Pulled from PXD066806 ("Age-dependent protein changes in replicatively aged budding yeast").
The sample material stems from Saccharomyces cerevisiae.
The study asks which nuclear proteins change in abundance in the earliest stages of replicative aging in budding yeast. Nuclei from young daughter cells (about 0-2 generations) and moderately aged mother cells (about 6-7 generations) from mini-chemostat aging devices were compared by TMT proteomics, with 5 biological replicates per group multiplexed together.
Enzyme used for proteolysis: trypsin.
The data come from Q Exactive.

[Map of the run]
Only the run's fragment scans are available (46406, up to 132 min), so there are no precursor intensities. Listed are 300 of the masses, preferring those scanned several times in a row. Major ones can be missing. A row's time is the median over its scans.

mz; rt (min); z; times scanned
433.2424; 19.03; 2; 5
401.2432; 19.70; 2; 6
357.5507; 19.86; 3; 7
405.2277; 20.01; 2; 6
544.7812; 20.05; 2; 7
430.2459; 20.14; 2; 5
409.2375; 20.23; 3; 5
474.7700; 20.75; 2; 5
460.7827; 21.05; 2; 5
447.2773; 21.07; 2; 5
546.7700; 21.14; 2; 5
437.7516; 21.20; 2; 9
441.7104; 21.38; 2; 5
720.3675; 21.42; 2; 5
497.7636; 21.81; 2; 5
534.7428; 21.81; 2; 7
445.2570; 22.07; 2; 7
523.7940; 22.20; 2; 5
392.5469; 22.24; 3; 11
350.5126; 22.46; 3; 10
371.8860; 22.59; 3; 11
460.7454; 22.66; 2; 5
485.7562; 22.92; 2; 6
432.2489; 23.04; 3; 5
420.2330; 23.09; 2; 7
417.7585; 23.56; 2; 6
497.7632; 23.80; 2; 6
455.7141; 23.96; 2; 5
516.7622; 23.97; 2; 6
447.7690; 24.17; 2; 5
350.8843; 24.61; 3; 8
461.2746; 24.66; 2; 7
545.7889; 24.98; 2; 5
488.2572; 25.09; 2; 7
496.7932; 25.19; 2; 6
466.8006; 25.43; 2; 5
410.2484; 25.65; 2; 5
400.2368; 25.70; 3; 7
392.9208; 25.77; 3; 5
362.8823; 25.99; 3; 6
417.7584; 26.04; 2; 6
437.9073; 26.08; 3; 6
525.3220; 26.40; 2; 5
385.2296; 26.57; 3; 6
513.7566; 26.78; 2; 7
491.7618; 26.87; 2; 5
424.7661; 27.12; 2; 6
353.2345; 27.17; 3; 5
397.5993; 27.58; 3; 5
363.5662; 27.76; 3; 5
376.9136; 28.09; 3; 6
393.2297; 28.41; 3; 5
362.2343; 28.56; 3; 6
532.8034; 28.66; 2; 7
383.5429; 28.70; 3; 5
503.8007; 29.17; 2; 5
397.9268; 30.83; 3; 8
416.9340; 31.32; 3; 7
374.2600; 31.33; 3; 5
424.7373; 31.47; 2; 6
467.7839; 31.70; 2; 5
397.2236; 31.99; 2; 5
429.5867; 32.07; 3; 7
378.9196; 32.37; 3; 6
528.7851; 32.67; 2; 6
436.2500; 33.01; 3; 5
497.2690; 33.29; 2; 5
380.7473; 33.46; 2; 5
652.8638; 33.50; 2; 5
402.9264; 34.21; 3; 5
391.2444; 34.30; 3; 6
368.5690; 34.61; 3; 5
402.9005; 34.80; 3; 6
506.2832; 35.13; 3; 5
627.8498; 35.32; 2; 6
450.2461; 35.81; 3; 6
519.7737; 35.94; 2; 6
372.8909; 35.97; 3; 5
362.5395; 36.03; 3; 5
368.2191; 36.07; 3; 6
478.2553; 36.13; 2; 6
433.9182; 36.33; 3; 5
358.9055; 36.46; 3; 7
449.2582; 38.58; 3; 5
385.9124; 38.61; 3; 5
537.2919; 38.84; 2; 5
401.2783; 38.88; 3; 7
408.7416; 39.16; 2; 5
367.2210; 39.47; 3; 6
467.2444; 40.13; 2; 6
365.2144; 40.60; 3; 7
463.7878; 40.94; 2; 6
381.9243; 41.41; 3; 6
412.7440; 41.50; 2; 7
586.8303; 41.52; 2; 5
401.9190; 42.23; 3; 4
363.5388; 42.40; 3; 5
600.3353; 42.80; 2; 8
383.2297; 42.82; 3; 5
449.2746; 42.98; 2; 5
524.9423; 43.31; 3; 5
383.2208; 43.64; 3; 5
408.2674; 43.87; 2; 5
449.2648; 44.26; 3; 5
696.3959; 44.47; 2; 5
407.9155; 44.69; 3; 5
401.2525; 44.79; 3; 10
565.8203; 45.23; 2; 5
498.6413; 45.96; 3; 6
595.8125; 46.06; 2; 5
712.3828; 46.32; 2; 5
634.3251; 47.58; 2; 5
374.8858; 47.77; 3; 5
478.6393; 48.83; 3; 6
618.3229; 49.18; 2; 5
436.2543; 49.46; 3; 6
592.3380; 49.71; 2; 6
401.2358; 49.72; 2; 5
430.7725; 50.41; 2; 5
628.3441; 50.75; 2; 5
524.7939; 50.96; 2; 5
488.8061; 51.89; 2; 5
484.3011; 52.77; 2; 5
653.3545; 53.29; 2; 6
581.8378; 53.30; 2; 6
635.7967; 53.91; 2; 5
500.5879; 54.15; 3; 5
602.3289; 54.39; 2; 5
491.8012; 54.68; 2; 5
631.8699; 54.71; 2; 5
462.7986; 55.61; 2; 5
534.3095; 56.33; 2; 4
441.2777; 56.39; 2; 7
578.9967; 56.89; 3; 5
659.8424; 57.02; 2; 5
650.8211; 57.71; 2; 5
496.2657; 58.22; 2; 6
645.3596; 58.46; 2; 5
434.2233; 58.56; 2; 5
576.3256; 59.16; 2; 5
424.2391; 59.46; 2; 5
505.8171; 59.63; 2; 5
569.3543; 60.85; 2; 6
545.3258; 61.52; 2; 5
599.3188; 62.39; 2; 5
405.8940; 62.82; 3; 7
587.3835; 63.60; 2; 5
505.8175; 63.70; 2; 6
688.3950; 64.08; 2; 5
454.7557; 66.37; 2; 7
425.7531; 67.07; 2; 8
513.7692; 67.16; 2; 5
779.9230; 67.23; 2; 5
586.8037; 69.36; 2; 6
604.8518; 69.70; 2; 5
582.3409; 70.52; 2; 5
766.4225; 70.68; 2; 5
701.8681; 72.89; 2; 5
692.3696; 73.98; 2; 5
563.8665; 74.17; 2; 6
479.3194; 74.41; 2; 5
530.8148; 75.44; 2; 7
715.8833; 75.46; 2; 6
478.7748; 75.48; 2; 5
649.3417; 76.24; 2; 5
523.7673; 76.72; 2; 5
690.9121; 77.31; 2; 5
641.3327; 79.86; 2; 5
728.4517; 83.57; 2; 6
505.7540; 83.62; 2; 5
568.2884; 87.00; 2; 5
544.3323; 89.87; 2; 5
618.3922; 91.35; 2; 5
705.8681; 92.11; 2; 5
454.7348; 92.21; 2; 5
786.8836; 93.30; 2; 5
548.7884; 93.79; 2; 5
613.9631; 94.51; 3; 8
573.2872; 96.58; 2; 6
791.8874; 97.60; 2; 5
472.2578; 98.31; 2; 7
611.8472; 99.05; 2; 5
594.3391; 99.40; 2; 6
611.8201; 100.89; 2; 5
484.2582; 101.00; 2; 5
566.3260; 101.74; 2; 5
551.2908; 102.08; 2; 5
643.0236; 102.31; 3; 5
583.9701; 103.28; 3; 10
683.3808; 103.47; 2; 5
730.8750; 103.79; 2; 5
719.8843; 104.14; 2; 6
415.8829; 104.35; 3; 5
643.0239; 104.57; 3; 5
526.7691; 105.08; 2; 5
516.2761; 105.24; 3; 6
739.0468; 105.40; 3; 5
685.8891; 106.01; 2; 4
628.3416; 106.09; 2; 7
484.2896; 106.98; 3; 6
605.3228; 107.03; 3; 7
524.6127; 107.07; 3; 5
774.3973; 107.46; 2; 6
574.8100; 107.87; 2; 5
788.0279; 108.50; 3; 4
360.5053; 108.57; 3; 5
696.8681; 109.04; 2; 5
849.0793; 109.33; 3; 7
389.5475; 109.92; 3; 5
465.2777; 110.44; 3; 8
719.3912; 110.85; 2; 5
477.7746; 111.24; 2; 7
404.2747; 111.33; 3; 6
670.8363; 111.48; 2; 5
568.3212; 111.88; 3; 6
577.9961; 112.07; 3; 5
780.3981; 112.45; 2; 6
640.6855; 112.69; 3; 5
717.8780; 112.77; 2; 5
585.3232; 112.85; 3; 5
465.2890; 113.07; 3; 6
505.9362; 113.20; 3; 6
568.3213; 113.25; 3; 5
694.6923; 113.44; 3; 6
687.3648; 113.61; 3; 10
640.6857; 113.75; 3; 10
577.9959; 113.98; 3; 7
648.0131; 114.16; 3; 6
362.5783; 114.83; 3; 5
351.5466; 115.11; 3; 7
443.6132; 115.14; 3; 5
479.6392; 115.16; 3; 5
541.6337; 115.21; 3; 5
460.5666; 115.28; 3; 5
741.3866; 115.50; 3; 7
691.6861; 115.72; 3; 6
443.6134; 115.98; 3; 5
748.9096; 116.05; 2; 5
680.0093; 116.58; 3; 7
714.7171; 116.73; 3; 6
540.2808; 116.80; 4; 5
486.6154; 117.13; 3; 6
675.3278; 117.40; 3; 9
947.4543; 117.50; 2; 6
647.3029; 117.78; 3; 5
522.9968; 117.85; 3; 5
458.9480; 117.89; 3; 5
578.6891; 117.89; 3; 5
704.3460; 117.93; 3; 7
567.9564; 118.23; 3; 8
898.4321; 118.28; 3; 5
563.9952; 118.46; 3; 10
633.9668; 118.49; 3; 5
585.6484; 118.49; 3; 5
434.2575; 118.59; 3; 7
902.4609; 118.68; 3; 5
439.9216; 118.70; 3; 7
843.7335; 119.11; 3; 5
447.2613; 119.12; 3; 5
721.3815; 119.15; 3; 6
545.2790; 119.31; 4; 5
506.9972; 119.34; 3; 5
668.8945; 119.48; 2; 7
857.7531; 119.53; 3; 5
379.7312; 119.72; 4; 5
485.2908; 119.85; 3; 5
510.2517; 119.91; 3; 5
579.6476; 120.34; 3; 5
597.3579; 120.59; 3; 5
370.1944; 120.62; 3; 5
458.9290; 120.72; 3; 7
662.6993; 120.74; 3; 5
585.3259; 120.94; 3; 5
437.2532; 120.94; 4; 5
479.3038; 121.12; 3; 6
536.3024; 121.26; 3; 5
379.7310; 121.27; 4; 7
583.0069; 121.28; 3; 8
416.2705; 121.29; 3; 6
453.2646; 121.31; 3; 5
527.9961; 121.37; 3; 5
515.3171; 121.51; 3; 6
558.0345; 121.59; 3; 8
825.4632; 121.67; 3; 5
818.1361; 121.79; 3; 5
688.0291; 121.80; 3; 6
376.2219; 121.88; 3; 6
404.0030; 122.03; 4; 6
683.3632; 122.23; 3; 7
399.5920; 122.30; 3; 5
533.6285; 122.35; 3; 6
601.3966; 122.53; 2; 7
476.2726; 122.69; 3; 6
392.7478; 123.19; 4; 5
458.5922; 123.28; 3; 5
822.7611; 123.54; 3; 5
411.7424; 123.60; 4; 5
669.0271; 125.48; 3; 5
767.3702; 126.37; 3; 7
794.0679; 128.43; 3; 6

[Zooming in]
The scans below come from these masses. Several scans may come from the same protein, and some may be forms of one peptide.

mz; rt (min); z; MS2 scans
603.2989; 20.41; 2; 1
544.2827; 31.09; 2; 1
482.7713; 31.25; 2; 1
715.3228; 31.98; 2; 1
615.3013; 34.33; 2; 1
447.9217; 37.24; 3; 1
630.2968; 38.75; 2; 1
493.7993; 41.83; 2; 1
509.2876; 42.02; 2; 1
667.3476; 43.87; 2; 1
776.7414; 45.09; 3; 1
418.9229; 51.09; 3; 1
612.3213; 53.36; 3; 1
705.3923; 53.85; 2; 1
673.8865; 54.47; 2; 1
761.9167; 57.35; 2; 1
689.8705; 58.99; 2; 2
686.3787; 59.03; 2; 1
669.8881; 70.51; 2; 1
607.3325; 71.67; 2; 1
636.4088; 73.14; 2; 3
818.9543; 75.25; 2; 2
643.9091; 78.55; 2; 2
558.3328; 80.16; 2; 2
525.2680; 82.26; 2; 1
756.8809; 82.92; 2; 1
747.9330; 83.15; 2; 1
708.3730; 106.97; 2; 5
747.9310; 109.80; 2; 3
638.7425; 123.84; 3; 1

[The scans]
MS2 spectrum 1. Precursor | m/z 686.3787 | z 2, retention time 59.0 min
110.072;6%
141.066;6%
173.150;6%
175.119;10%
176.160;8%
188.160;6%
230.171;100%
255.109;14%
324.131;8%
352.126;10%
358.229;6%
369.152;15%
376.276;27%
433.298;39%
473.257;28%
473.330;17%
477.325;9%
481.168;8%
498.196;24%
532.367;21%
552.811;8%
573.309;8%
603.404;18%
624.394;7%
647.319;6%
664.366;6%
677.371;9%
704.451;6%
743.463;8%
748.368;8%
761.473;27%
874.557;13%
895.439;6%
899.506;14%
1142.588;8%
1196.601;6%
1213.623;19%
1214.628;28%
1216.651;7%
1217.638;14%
ID: (+229.16)-GADSSTFTK(+229.16)
Confidence in the match: 99%
Runners-up: none
Source protein: Uncharacterized protein YLR179C (YLR179C, Q06252)
Labelled peaks: 376.28 -> y1, 477.33 -> y2, 624.39 -> y3, 899.51 -> y6, 358.23 -> b2, 473.26 -> b3, 647.32 -> b5, 748.37 -> b6, 895.44 -> b7, 677.37 -> precursor-H2O++, 230.17 -> cleaved tag

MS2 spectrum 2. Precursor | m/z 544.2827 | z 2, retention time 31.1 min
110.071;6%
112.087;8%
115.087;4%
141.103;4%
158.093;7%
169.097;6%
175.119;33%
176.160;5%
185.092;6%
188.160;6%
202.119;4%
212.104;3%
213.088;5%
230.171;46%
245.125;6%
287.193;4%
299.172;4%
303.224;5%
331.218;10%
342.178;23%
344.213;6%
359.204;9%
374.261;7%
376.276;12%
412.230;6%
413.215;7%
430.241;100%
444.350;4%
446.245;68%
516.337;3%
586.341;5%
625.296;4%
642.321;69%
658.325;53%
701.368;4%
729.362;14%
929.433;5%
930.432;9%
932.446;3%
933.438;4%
ID: (+229.16)-TDPDAPSR
Confidence in the match: 99%
Runners-up: none
Source protein: Uncharacterized protein YLR179C (YLR179C, Q06252)
Labelled peaks: 175.12 -> y1, 359.20 -> y3, 430.24 -> y4, 642.32 -> y6, 331.22 -> b1, 446.25 -> b2, 658.33 -> b4, 729.36 -> b5, 158.09 -> y1-NH3, 245.13 -> y2-NH3, 342.18 -> y3-NH3, 412.23 -> y4-H2O, 413.22 -> y4-NH3, 625.30 -> y6-NH3, 303.22 -> a1, 701.37 -> a5, 141.10 -> AP-CO internal, 169.10 -> AP internal, 185.09 -> PS internal, 213.09 -> DP internal, 112.09 -> R-NH3 immonium, 230.17 -> cleaved tag

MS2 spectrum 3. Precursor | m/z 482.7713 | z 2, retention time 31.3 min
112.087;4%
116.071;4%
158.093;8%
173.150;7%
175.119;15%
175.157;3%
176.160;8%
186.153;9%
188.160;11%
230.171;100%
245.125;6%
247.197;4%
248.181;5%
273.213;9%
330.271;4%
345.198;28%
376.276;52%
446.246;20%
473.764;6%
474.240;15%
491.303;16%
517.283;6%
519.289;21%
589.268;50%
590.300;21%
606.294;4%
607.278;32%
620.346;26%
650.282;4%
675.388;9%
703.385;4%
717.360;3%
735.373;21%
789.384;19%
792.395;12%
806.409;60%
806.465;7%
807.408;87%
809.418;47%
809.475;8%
ID: (+229.16)-TDSGISR
Confidence in the match: 85%
Runners-up: none
Source protein: Multifunctional tryptophan biosynthesis protein (TRP3, P00937)
Labelled peaks: 175.12 -> y1, 519.29 -> y5, 446.25 -> b2, 590.30 -> b4, 703.39 -> b5, 158.09 -> y1-NH3, 245.13 -> y2-NH3, 675.39 -> a5, 473.76 -> precursor-H2O++, 112.09 -> R-NH3 immonium, 230.17 -> cleaved tag

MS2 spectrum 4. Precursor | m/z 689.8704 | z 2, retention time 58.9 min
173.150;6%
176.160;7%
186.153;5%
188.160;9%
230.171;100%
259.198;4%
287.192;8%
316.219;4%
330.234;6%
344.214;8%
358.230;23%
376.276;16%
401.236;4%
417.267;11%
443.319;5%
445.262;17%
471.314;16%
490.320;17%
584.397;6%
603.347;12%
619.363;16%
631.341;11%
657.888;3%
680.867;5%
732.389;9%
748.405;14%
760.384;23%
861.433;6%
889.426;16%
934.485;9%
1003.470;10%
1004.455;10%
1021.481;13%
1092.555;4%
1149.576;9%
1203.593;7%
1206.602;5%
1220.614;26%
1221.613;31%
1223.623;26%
ID: (+229.16)-GGTWEENK(+229.16)
Confidence in the match: 99%
Runners-up: none
Source protein: Multifunctional tryptophan biosynthesis protein (TRP3, P00937)
Labelled peaks: 376.28 -> y1, 490.32 -> y2, 619.36 -> y3, 748.41 -> y4, 934.49 -> y5, 1092.56 -> y7, 287.19 -> b1, 344.21 -> b2, 445.26 -> b3, 631.34 -> b4, 760.38 -> b5, 889.43 -> b6, 1003.47 -> b7, 259.20 -> a1, 316.22 -> a2, 417.27 -> a3, 603.35 -> a4, 732.39 -> a5, 861.43 -> a6, 680.87 -> precursor-H2O++, 230.17 -> cleaved tag

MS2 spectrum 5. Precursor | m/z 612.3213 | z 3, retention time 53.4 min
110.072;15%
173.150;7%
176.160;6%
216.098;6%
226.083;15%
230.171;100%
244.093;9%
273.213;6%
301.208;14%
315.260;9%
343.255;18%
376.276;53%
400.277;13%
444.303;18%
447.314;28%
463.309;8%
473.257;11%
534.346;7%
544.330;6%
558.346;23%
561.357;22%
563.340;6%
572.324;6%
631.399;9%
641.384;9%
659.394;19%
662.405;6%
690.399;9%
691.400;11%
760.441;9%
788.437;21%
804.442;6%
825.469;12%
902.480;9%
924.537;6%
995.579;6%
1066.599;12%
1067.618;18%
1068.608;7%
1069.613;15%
ID: (+229.16)-ITNTENENENAK(+229.16)
Confidence in the match: 99%
Runners-up: none
Source protein: Midasin (MDN1, Q12019)
Labelled peaks: 376.28 -> y1, 447.31 -> y2, 561.36 -> y3, 690.40 -> y4, 804.44 -> y5, 343.26 -> b1, 444.30 -> b2, 558.35 -> b3, 659.39 -> b4, 788.44 -> b5, 902.48 -> b6, 544.33 -> y3-NH3, 641.38 -> b4-H2O, 315.26 -> a1, 631.40 -> a4, 760.44 -> a5, 216.10 -> TN internal, 226.08 -> EN-H2O internal, 244.09 -> EN internal, 230.17 -> cleaved tag

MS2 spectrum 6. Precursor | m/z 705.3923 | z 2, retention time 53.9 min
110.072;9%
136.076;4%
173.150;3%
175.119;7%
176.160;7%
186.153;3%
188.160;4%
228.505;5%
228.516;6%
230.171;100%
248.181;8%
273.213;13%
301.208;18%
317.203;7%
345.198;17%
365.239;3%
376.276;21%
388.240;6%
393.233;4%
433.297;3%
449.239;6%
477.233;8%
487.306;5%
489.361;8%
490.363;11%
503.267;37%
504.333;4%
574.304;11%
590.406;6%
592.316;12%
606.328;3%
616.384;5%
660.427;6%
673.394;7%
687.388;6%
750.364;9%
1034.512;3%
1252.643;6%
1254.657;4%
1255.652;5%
ID: (+229.16)-YNQDGVQK(+229.16)
Confidence in the match: 90%
Runners-up: none
Source protein: Putative mitochondrial translation system component PET127 (PET127, P32606)
Labelled peaks: 376.28 -> y1, 504.33 -> y2, 660.43 -> y4, 393.23 -> b1, 750.36 -> b4, 1034.51 -> b7, 487.31 -> y2-NH3, 365.24 -> a1, 136.08 -> Y immonium, 230.17 -> cleaved tag

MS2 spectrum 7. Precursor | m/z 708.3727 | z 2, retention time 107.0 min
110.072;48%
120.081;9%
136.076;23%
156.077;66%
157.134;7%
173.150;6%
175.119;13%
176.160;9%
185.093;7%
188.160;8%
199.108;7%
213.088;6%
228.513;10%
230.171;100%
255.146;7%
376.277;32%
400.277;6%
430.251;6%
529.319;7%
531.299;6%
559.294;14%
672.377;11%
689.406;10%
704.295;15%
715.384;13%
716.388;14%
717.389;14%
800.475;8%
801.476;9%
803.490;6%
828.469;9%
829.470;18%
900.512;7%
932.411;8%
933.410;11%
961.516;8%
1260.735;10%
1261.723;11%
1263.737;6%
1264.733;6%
ID: no peptide assigned

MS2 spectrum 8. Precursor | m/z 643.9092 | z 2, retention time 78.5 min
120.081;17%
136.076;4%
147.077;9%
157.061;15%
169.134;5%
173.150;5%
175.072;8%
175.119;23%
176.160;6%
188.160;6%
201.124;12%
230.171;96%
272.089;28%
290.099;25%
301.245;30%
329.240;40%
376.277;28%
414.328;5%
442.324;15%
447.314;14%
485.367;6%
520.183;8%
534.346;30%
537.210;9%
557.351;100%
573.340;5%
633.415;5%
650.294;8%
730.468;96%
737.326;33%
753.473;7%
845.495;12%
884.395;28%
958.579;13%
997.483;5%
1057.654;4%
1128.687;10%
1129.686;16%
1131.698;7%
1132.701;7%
ID: (+229.16)-VLDPVSAK(+229.16)
Confidence in the match: 99%
Runners-up: none
Source protein: Transaldolase (TAL1, P15019)
Labelled peaks: 376.28 -> y1, 447.31 -> y2, 534.35 -> y3, 633.42 -> y4, 730.47 -> y5, 845.50 -> y6, 958.58 -> y7, 329.24 -> b1, 442.32 -> b2, 557.35 -> b3, 753.47 -> b5, 301.25 -> a1, 414.33 -> a2, 230.17 -> cleaved tag

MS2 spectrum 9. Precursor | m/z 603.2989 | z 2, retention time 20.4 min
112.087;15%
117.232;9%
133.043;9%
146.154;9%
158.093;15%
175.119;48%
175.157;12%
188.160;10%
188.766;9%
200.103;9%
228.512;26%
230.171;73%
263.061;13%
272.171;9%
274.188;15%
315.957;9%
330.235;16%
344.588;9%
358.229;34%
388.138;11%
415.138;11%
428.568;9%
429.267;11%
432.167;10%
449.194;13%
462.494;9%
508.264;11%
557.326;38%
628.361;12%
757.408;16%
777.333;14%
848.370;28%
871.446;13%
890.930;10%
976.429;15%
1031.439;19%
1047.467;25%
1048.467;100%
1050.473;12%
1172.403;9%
ID: (+229.16)-QAQAENC(+57.02)R
Confidence in the match: 99%
Runners-up: none
Source protein: Protein SSO2 (SSO2, P39926)
Labelled peaks: 175.12 -> y1, 449.19 -> y3, 777.33 -> y6, 848.37 -> y7, 358.23 -> b1, 429.27 -> b2, 557.33 -> b3, 628.36 -> b4, 757.41 -> b5, 871.45 -> b6, 158.09 -> y1-NH3, 432.17 -> y3-NH3, 330.24 -> a1, 112.09 -> R-NH3 immonium, 133.04 -> C(cam) immonium, 230.17 -> cleaved tag

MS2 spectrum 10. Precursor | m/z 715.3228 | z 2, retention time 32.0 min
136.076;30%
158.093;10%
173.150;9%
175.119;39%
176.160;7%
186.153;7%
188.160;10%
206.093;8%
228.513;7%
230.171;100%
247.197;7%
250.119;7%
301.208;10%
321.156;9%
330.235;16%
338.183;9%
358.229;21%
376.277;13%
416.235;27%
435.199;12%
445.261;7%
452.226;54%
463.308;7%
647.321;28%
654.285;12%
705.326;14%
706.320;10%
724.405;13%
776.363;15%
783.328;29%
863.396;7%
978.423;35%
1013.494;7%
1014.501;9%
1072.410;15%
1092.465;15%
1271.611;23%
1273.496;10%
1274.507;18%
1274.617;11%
ID: (+229.16)-QSSDESDNYR
Confidence in the match: 99%
Runners-up: none
Source protein: Nucleoporin NDC1 (NDC1, P32500)
Labelled peaks: 175.12 -> y1, 338.18 -> y2, 452.23 -> y3, 654.29 -> y5, 783.33 -> y6, 1072.41 -> y9, 358.23 -> b1, 445.26 -> b2, 647.32 -> b4, 776.36 -> b5, 863.40 -> b6, 978.42 -> b7, 1092.47 -> b8, 158.09 -> y1-NH3, 321.16 -> y2-NH3, 435.20 -> y3-NH3, 330.24 -> a1, 706.32 -> precursor-H2O++, 136.08 -> Y immonium, 230.17 -> cleaved tag

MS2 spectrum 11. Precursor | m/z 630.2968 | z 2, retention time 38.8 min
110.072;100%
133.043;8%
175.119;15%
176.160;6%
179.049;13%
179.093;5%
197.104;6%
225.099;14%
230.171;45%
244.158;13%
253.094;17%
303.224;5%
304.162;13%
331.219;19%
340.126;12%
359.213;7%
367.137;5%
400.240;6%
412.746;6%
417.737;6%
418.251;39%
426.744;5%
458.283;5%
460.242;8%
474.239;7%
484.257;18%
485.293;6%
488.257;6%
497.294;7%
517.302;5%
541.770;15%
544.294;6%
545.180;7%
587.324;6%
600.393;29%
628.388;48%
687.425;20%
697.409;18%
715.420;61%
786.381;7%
ID: (+229.16)-TSPISHDNC(+57.02)
Confidence in the match: 99%
Runners-up: none
Source protein: Multifunctional tryptophan biosynthesis protein (TRP3, P00937)
Labelled peaks: 179.05 -> y1, 545.18 -> y4, 331.22 -> b1, 418.25 -> b2, 628.39 -> b4, 715.42 -> b5, 426.74 -> b6++, 484.26 -> b7++, 400.24 -> b2-H2O, 497.29 -> b3-H2O, 697.41 -> b5-H2O, 417.74 -> b6-H2O++, 303.22 -> a1, 600.39 -> a4, 687.43 -> a5, 197.10 -> SH-CO internal, 225.10 -> SH internal, 253.09 -> HD internal, 340.13 -> SHD internal, 367.14 -> HDN internal, 110.07 -> H immonium, 133.04 -> C(cam) immonium, 230.17 -> cleaved tag

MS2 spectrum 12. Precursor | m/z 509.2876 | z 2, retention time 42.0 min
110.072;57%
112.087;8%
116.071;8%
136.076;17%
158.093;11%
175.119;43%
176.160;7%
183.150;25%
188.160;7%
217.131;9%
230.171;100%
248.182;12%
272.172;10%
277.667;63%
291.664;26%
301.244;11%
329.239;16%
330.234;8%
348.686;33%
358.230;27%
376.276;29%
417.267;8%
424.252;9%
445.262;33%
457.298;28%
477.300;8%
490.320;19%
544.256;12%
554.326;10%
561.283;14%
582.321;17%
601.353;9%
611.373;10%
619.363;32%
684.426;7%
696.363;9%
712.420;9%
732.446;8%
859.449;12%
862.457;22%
ID: (+229.16)-VQPGTMR
Confidence in the match: 98%
Runners-up: none
Source protein: Uncharacterized oxidoreductase YNL181W (PBR1, P53878)
Labelled peaks: 175.12 -> y1, 561.28 -> y5, 329.24 -> b1, 457.30 -> b2, 611.37 -> b4, 712.42 -> b5, 158.09 -> y1-NH3, 544.26 -> y5-NH3, 301.24 -> a1, 684.43 -> a5, 112.09 -> R-NH3 immonium, 230.17 -> cleaved tag

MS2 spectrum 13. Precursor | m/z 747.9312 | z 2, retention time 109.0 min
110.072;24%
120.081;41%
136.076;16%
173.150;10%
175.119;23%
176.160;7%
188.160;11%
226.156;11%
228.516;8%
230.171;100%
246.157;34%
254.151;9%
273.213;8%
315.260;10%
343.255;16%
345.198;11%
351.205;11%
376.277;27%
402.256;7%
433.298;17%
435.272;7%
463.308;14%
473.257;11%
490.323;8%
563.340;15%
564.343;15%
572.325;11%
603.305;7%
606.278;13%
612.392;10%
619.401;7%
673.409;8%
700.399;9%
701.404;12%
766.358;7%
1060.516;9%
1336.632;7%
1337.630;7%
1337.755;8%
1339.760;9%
ID: (+229.16)-LFEQEGVSK(+229.16)
Confidence in the match: 98%
Runners-up: none
Source protein: Transaldolase (TAL1, P15019)
Labelled peaks: 376.28 -> y1, 463.31 -> y2, 619.40 -> y4, 343.26 -> b1, 490.32 -> b2, 315.26 -> a1, 120.08 -> F immonium, 230.17 -> cleaved tag

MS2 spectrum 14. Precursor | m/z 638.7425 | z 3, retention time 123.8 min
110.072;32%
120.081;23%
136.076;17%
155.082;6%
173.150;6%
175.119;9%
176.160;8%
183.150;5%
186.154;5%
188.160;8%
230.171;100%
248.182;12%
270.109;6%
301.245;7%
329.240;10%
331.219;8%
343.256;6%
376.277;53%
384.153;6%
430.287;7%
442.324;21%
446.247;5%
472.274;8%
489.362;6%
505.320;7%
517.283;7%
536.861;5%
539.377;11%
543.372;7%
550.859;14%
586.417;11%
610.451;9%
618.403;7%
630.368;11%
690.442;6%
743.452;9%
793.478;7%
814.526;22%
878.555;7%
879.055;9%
ID: (+229.16)-SEAILK(+229.16)PVIEK(+229.16)
Confidence in the match: 99%
Runners-up: none
Source protein: Midasin (MDN1, Q12019)
Labelled peaks: 376.28 -> y1, 505.32 -> y2, 618.40 -> y3, 814.53 -> y5, 446.25 -> b2, 517.28 -> b3, 630.37 -> b4, 743.45 -> b5, 550.86 -> b6++, 230.17 -> cleaved tag

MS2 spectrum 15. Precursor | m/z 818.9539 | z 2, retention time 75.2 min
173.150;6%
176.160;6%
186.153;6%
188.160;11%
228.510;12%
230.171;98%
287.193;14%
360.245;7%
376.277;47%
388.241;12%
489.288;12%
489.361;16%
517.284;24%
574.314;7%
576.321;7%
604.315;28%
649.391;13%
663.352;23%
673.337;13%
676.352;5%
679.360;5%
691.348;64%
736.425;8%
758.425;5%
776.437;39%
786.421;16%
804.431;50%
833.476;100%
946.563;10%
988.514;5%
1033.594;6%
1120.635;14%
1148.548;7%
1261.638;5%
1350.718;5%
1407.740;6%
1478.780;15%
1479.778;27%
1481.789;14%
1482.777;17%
ID: (+229.16)-GTESSLPSC(+57.02)LK(+229.16)
Confidence in the match: 99%
Runners-up: none
Source protein: Multifunctional tryptophan biosynthesis protein (TRP3, P00937)
Labelled peaks: 376.28 -> y1, 489.36 -> y2, 649.39 -> y3, 736.43 -> y4, 833.48 -> y5, 946.56 -> y6, 1033.59 -> y7, 1120.64 -> y8, 1350.72 -> y10, 287.19 -> b1, 388.24 -> b2, 517.28 -> b3, 604.32 -> b4, 691.35 -> b5, 804.43 -> b6, 988.51 -> b8, 1148.55 -> b9, 1261.64 -> b10, 673.34 -> b5-H2O, 786.42 -> b6-H2O, 360.25 -> a2, 489.29 -> a3, 576.32 -> a4, 663.35 -> a5, 776.44 -> a6, 230.17 -> cleaved tag

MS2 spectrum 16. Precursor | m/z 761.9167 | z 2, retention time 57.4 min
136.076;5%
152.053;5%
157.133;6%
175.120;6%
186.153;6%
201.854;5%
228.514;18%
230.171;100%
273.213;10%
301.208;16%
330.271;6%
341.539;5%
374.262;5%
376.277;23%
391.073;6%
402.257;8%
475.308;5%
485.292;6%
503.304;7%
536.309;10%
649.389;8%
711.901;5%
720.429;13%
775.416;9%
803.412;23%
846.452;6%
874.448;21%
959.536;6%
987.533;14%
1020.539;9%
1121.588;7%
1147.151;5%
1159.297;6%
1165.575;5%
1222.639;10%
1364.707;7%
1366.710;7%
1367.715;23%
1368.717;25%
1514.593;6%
ID: (+229.16)-ATTGGGEALC(+57.02)K(+229.16)
Confidence in the match: 99%
Runners-up: none
Source protein: Cytosolic Fe-S cluster assembly factor NBP35 (NBP35, P52920)
Labelled peaks: 376.28 -> y1, 536.31 -> y2, 649.39 -> y3, 720.43 -> y4, 1020.54 -> y8, 1121.59 -> y9, 1222.64 -> y10, 301.21 -> b1, 402.26 -> b2, 503.30 -> b3, 803.41 -> b7, 874.45 -> b8, 987.53 -> b9, 485.29 -> b3-H2O, 273.21 -> a1, 374.26 -> a2, 475.31 -> a3, 775.42 -> a7, 846.45 -> a8, 959.54 -> a9, 230.17 -> cleaved tag

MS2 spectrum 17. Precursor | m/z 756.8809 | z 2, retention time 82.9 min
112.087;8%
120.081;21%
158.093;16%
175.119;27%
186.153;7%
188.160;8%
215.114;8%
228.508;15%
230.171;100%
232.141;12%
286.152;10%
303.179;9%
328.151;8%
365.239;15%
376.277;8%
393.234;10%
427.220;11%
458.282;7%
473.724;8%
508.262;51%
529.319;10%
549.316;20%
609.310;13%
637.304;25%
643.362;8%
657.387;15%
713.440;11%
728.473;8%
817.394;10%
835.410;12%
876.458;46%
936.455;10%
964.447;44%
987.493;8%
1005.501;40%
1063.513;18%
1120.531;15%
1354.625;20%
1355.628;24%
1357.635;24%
ID: (+229.16)-YDEPTEVFAGR
Confidence in the match: 99%
Runners-up: none
Source protein: E3 ubiquitin-protein ligase TOM1 (TOM1, Q03280)
Labelled peaks: 175.12 -> y1, 232.14 -> y2, 303.18 -> y3, 549.32 -> y5, 876.46 -> y8, 1005.50 -> y9, 1120.53 -> y10, 393.23 -> b1, 508.26 -> b2, 637.30 -> b3, 835.41 -> b5, 964.45 -> b6, 1063.51 -> b7, 158.09 -> y1-NH3, 215.11 -> y2-NH3, 286.15 -> y3-NH3, 987.49 -> y9-H2O, 817.39 -> b5-H2O, 365.24 -> a1, 609.31 -> a3, 936.46 -> a6, 328.15 -> EPT internal, 427.22 -> PTEV internal, 112.09 -> R-NH3 immonium, 120.08 -> F immonium, 230.17 -> cleaved tag

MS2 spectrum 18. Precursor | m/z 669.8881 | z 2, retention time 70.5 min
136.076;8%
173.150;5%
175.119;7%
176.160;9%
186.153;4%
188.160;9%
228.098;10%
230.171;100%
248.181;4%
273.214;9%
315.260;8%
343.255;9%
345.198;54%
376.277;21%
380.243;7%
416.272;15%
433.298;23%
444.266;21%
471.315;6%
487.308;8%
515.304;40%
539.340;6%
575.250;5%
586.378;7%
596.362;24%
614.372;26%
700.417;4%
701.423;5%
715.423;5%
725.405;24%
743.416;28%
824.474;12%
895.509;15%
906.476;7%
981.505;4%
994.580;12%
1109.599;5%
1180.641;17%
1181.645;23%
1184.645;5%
ID: (+229.16)-DVAVEYGK(+229.16)
Confidence in the match: 99%
Runners-up: none
Source protein: Transaldolase (TAL1, P15019)
Labelled peaks: 376.28 -> y1, 433.30 -> y2, 596.36 -> y3, 725.41 -> y4, 824.47 -> y5, 895.51 -> y6, 994.58 -> y7, 345.20 -> b1, 444.27 -> b2, 515.30 -> b3, 614.37 -> b4, 743.42 -> b5, 906.48 -> b6, 416.27 -> a2, 487.31 -> a3, 586.38 -> a4, 715.42 -> a5, 136.08 -> Y immonium, 230.17 -> cleaved tag

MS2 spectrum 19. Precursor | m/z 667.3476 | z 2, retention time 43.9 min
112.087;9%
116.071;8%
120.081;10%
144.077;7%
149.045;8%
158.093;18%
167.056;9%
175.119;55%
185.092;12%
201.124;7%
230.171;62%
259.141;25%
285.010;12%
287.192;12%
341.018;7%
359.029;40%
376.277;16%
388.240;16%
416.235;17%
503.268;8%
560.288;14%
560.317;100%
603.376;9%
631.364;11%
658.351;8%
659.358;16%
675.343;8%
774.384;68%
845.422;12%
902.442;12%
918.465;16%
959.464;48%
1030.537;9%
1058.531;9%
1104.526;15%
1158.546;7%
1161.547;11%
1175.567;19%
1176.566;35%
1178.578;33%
ID: (+229.16)-GESGVDAGGVTR
Confidence in the match: 99%
Runners-up: none
Source protein: E3 ubiquitin-protein ligase TOM1 (TOM1, Q03280)
Labelled peaks: 175.12 -> y1, 560.32 -> y6, 675.34 -> y7, 918.47 -> y10, 287.19 -> b1, 416.24 -> b2, 503.27 -> b3, 560.29 -> b4, 659.36 -> b5, 774.38 -> b6, 845.42 -> b7, 902.44 -> b8, 959.46 -> b9, 1058.53 -> b10, 158.09 -> y1-NH3, 259.14 -> y2-NH3, 388.24 -> a2, 631.36 -> a5, 1030.54 -> a10, 658.35 -> precursor-H2O++, 201.12 -> VT internal, 112.09 -> R-NH3 immonium, 230.17 -> cleaved tag

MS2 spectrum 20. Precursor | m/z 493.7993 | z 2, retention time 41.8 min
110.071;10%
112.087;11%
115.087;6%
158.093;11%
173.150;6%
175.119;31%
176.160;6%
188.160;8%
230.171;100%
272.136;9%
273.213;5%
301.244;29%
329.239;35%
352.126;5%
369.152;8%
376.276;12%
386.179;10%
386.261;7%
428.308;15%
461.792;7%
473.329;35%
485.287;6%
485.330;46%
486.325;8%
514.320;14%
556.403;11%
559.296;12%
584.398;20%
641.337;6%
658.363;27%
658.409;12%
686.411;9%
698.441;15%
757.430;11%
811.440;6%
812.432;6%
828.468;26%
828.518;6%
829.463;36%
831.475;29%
ID: (+229.16)-VVGVNNR
Confidence in the match: 99%
Runners-up: none
Source protein: Multifunctional tryptophan biosynthesis protein (TRP3, P00937)
Labelled peaks: 175.12 -> y1, 559.30 -> y5, 658.36 -> y6, 329.24 -> b1, 428.31 -> b2, 485.33 -> b3, 584.40 -> b4, 698.44 -> b5, 158.09 -> y1-NH3, 272.14 -> y2-NH3, 386.18 -> y3-NH3, 641.34 -> y6-NH3, 301.24 -> a1, 556.40 -> a4, 485.29 -> precursor-NH3++, 112.09 -> R-NH3 immonium, 230.17 -> cleaved tag

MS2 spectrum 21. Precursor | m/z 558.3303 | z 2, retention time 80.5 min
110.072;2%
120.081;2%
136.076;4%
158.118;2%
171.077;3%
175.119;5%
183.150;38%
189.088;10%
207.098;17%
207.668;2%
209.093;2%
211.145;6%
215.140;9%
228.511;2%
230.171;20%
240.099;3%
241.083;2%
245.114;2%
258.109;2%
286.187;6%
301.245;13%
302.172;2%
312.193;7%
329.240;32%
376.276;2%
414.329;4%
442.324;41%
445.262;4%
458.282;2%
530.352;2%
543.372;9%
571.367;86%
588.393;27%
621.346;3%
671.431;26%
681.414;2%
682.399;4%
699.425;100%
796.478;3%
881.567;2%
ID: no peptide assigned

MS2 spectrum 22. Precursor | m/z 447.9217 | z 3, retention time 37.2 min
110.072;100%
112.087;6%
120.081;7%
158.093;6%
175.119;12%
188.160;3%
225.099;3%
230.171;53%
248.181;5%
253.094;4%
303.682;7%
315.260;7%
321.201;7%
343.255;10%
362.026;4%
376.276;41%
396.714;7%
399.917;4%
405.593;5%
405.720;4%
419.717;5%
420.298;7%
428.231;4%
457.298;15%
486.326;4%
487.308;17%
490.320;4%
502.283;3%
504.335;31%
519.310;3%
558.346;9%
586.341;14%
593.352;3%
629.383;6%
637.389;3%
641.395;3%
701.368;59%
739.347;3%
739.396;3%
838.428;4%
ID: (+229.16)-INEDHQK(+229.16)
Confidence in the match: 99%
Runners-up: none
Source protein: Midasin (MDN1, Q12019)
Labelled peaks: 376.28 -> y1, 504.34 -> y2, 641.40 -> y3, 321.20 -> y3++, 343.26 -> b1, 457.30 -> b2, 586.34 -> b3, 701.37 -> b4, 838.43 -> b5, 419.72 -> b5++, 486.33 -> y2-H2O, 487.31 -> y2-NH3, 739.40 -> y4-NH3, 315.26 -> a1, 558.35 -> a3, 225.10 -> DH-CO internal, 253.09 -> DH internal, 110.07 -> H immonium, 230.17 -> cleaved tag

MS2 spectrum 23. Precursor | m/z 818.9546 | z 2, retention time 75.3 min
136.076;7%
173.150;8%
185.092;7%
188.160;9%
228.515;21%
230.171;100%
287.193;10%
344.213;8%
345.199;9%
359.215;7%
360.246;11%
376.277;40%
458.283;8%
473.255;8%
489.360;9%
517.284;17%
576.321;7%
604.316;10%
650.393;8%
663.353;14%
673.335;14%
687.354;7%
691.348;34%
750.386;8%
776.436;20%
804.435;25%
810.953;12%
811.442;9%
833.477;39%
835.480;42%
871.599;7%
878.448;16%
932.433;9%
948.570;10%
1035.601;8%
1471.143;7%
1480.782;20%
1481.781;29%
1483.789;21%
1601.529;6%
Same precursor as scan 15 and at about the same time. Recurring here: that scan's b1, b3, b4, b5, b6, y1, y2 and y5.
ID: (+229.16)-GTESSLPSC(+57.02)LK(+229.16)
Confidence in the match: 99%
Runners-up: none
Source protein: Multifunctional tryptophan biosynthesis protein (TRP3, P00937)
Labelled peaks: 376.28 -> y1, 489.36 -> y2, 833.48 -> y5, 287.19 -> b1, 517.28 -> b3, 604.32 -> b4, 691.35 -> b5, 804.44 -> b6, 673.34 -> b5-H2O, 360.25 -> a2, 576.32 -> a4, 663.35 -> a5, 776.44 -> a6, 230.17 -> cleaved tag

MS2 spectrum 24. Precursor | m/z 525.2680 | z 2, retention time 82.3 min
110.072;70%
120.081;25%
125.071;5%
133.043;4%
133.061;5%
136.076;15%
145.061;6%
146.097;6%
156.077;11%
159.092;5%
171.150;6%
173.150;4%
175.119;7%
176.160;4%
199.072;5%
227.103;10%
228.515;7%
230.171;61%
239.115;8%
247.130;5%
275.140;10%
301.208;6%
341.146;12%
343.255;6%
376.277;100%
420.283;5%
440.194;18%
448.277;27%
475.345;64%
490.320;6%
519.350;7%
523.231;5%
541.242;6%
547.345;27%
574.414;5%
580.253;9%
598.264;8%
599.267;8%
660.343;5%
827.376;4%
ID: unassigned

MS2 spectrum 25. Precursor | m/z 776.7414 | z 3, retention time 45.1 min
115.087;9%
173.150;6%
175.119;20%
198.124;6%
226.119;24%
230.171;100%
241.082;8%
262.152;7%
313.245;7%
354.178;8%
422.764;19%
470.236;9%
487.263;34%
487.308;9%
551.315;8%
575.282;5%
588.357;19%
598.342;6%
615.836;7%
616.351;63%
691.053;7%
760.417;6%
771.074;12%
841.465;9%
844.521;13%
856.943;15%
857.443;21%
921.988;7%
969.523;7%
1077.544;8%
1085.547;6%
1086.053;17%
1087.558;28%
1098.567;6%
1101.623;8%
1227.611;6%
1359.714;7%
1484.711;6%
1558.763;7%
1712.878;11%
ID: (+42.01)-SEK(+229.16)PQQEEQEK(+229.16)PQSR
Confidence in the match: 99%
Runners-up: none
Source protein: La protein homolog (LHP1, P33399)
Labelled peaks: 175.12 -> y1, 262.15 -> y2, 487.26 -> y4, 844.52 -> y5, 422.76 -> y5++, 1101.62 -> y7, 551.32 -> y7++, 615.84 -> y8++, 1359.71 -> y9, 1712.88 -> y12, 856.94 -> y12++, 616.35 -> b3, 841.47 -> b5, 969.52 -> b6, 1098.57 -> b7, 1227.61 -> b8, 1484.71 -> b10, 470.24 -> y4-NH3, 241.08 -> b2-H2O, 598.34 -> b3-H2O, 588.36 -> a3, 771.07 -> precursor-NH3+++, 198.12 -> PQ-CO internal, 226.12 -> PQ internal, 354.18 -> PQQ internal, 487.31 -> EK(+229.16) internal, 230.17 -> cleaved tag, 857.44 -> y12++ 13C

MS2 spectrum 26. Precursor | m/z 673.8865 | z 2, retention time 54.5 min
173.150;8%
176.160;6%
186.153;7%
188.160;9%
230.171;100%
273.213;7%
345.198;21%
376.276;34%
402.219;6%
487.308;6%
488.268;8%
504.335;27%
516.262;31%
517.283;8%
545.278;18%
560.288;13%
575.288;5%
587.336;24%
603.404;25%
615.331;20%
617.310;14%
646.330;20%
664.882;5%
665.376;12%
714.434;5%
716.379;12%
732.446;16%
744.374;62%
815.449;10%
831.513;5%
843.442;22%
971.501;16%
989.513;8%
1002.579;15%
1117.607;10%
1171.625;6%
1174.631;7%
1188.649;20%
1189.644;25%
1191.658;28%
ID: (+229.16)-DGNVEVQK(+229.16)
Confidence in the match: 99%
Runners-up: none
Source protein: Glutathione reductase (GLR1, P41921)
Labelled peaks: 376.28 -> y1, 504.34 -> y2, 603.40 -> y3, 732.45 -> y4, 831.51 -> y5, 1002.58 -> y7, 345.20 -> b1, 402.22 -> b2, 516.26 -> b3, 615.33 -> b4, 744.37 -> b5, 843.44 -> b6, 971.50 -> b7, 487.31 -> y2-NH3, 714.43 -> y4-H2O, 488.27 -> a3, 587.34 -> a4, 716.38 -> a5, 815.45 -> a6, 664.88 -> precursor-H2O++, 665.38 -> precursor-NH3++, 230.17 -> cleaved tag

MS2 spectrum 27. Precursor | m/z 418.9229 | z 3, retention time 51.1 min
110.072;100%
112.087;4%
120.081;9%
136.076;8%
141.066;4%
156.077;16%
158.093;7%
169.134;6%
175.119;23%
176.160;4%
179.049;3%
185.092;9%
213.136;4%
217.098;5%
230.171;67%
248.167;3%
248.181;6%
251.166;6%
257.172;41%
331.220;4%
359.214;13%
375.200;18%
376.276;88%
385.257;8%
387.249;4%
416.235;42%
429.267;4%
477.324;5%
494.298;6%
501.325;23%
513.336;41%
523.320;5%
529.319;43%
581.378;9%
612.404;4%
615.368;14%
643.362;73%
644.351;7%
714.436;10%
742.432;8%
ID: (+229.16)-EGINVHK(+229.16)
Confidence in the match: 99%
Runners-up: none
Source protein: Glutathione reductase (GLR1, P41921)
Labelled peaks: 376.28 -> y1, 513.34 -> y2, 257.17 -> y2++, 612.40 -> y3, 359.21 -> b1, 416.24 -> b2, 529.32 -> b3, 643.36 -> b4, 742.43 -> b5, 331.22 -> a1, 501.33 -> a3, 615.37 -> a4, 714.44 -> a5, 110.07 -> H immonium, 230.17 -> cleaved tag

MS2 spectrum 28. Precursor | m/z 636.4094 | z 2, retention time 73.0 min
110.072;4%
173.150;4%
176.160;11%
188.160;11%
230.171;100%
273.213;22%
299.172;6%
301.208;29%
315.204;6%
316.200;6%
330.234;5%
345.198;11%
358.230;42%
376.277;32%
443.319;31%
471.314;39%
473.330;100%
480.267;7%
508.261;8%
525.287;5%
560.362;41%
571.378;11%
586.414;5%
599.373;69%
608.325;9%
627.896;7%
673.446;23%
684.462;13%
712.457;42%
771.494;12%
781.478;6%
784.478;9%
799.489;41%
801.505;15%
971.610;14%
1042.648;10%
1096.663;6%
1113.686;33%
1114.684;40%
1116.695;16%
ID: (+229.16)-ALNASLPK(+229.16)
Confidence in the match: 75%
Runners-up: (+229.16)-QIISQPK(+229.16) - 5%
Labelled peaks (top candidate): 376.28 -> y1, 473.33 -> y2, 586.41 -> y3, 673.45 -> y4, 971.61 -> y7, 301.21 -> b1, 599.37 -> b4, 799.49 -> b6, 781.48 -> b6-H2O, 273.21 -> a1, 571.38 -> a4, 771.49 -> a6, 627.90 -> precursor-NH3++, 299.17 -> LNA internal, 230.17 -> cleaved tag

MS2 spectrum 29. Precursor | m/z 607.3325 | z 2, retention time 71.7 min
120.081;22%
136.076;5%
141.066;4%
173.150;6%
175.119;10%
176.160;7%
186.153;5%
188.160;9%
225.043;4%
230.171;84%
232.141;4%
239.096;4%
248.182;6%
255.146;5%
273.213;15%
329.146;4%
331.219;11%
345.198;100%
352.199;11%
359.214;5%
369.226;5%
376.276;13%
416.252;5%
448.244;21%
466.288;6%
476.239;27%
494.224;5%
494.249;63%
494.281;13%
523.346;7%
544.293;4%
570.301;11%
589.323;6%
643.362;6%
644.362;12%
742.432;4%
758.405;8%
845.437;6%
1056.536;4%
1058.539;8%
ID: (+229.16)-WLDNSPPR
Confidence in the match: 80%
Runners-up: none
Source protein: Uncharacterized oxidoreductase YNL181W (PBR1, P53878), if the peptide is right
Labelled peaks: 175.12 -> y1, 369.23 -> y3, 570.30 -> y5, 416.25 -> b1, 644.36 -> b3, 758.41 -> b4, 845.44 -> b5, 255.15 -> y2-NH3, 352.20 -> y3-NH3, 230.17 -> cleaved tag

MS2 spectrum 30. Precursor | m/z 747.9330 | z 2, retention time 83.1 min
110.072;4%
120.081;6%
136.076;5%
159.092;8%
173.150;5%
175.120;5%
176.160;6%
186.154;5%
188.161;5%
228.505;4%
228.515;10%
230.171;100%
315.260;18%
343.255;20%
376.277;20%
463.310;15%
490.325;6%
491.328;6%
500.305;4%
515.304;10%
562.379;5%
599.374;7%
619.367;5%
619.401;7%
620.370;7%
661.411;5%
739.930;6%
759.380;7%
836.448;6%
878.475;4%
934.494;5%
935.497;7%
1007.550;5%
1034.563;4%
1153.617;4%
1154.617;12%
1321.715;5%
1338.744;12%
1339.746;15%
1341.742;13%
The same precursor as scan 13, but 26 min earlier. Recurring here: that scan's b1, b2, y1, y2 and y4.
ID: (+229.16)-LFEQEGVSK(+229.16)
Confidence in the match: 99%
Runners-up: none
Source protein: Transaldolase (TAL1, P15019)
Labelled peaks: 376.28 -> y1, 463.31 -> y2, 562.38 -> y3, 619.40 -> y4, 343.26 -> b1, 490.33 -> b2, 619.37 -> b3, 315.26 -> a1, 120.08 -> F immonium, 230.17 -> cleaved tag

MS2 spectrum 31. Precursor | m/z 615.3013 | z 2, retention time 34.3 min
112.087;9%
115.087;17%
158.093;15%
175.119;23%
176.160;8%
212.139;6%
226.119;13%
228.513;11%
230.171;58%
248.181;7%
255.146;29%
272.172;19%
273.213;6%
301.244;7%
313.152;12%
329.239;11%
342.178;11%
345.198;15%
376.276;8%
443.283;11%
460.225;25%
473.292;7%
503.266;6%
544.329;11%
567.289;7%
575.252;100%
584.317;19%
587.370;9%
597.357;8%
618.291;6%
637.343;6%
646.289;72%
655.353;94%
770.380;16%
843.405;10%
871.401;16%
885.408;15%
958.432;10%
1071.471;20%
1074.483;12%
ID: (+229.16)-DDDAPQSPR
Confidence in the match: 99%
Runners-up: none
Source protein: Midasin (MDN1, Q12019)
Labelled peaks: 175.12 -> y1, 272.17 -> y2, 584.32 -> y5, 655.35 -> y6, 770.38 -> y7, 885.41 -> y8, 345.20 -> b1, 460.23 -> b2, 575.25 -> b3, 646.29 -> b4, 871.40 -> b6, 958.43 -> b7, 158.09 -> y1-NH3, 255.15 -> y2-NH3, 342.18 -> y3-NH3, 567.29 -> y5-NH3, 637.34 -> y6-H2O, 618.29 -> a4, 843.41 -> a6, 226.12 -> PQ internal, 313.15 -> PQS internal, 112.09 -> R-NH3 immonium, 230.17 -> cleaved tag

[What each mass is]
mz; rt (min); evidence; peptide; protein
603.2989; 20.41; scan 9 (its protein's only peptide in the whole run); (+229.16)-QAQAENC(+57.02)R; SSO2 (rests on one peptide)
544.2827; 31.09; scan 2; (+229.16)-TDPDAPSR; YLR179C
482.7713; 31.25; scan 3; (+229.16)-TDSGISR; TRP3
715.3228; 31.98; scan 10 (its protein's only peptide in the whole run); (+229.16)-QSSDESDNYR; NDC1 (rests on one peptide)
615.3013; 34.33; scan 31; (+229.16)-DDDAPQSPR; MDN1
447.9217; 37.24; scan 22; (+229.16)-INEDHQK(+229.16); MDN1
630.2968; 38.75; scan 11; (+229.16)-TSPISHDNC(+57.02); TRP3
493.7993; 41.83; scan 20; (+229.16)-VVGVNNR; TRP3
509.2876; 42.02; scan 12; (+229.16)-VQPGTMR; PBR1
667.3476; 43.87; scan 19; (+229.16)-GESGVDAGGVTR; TOM1
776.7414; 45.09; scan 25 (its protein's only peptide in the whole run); (+42.01)-SEK(+229.16)PQQEEQEK(+229.16)PQSR; LHP1 (rests on one peptide)
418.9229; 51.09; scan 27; (+229.16)-EGINVHK(+229.16); GLR1
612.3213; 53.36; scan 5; (+229.16)-ITNTENENENAK(+229.16); MDN1
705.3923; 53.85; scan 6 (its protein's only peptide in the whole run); (+229.16)-YNQDGVQK(+229.16); PET127 (rests on one peptide)
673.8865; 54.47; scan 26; (+229.16)-DGNVEVQK(+229.16); GLR1
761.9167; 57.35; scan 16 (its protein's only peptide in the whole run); (+229.16)-ATTGGGEALC(+57.02)K(+229.16); NBP35 (rests on one peptide)
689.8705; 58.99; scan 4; (+229.16)-GGTWEENK(+229.16); TRP3
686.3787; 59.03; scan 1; (+229.16)-GADSSTFTK(+229.16); YLR179C
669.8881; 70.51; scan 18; (+229.16)-DVAVEYGK(+229.16); TAL1
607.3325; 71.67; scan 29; (+229.16)-WLDNSPPR (uncertain); PBR1, if the peptide is right
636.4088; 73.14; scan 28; (+229.16)-ALNASLPK(+229.16) (uncertain); -
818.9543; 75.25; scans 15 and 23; (+229.16)-GTESSLPSC(+57.02)LK(+229.16); TRP3
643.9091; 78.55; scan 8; (+229.16)-VLDPVSAK(+229.16); TAL1
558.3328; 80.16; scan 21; unassigned; -
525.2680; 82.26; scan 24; unassigned; -
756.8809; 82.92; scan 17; (+229.16)-YDEPTEVFAGR; TOM1
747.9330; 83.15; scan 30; (+229.16)-LFEQEGVSK(+229.16); TAL1
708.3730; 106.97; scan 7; unassigned; -
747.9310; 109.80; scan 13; (+229.16)-LFEQEGVSK(+229.16); TAL1
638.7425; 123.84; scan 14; (+229.16)-SEAILK(+229.16)PVIEK(+229.16); MDN1

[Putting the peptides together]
- Scans 1 and 2: 2 peptides of Uncharacterized protein YLR179C (YLR179C, Q06252). These scans cover residues 78-85 and 147-155 of its 201 residues.
- Scans 3, 4, 11, 15, 20 and 23: 5 peptides of Multifunctional tryptophan biosynthesis protein (TRP3, P00937). These scans cover residues 70-76, 117-125, 145-155, 202-209 and 409-415 of its 484 residues.
- Scans 5, 14, 22 and 31: 4 peptides of Midasin (MDN1, Q12019). These scans cover residues 430-436, 757-768, 1000-1010 and 2965-2973 of its 4910 residues.
- Scans 8, 13, 18 and 30: 3 peptides of Transaldolase (TAL1, P15019). These scans cover residues 65-72, 130-138 and 274-281 of its 335 residues.
- Scans 17 and 19: 2 peptides of E3 ubiquitin-protein ligase TOM1 (TOM1, Q03280). These scans cover residues 1317-1327 and 2947-2958 of its 3268 residues.
- Scans 26 and 27: 2 peptides of Glutathione reductase (GLR1, P41921). These scans cover residues 144-151 and 251-257 of its 483 residues.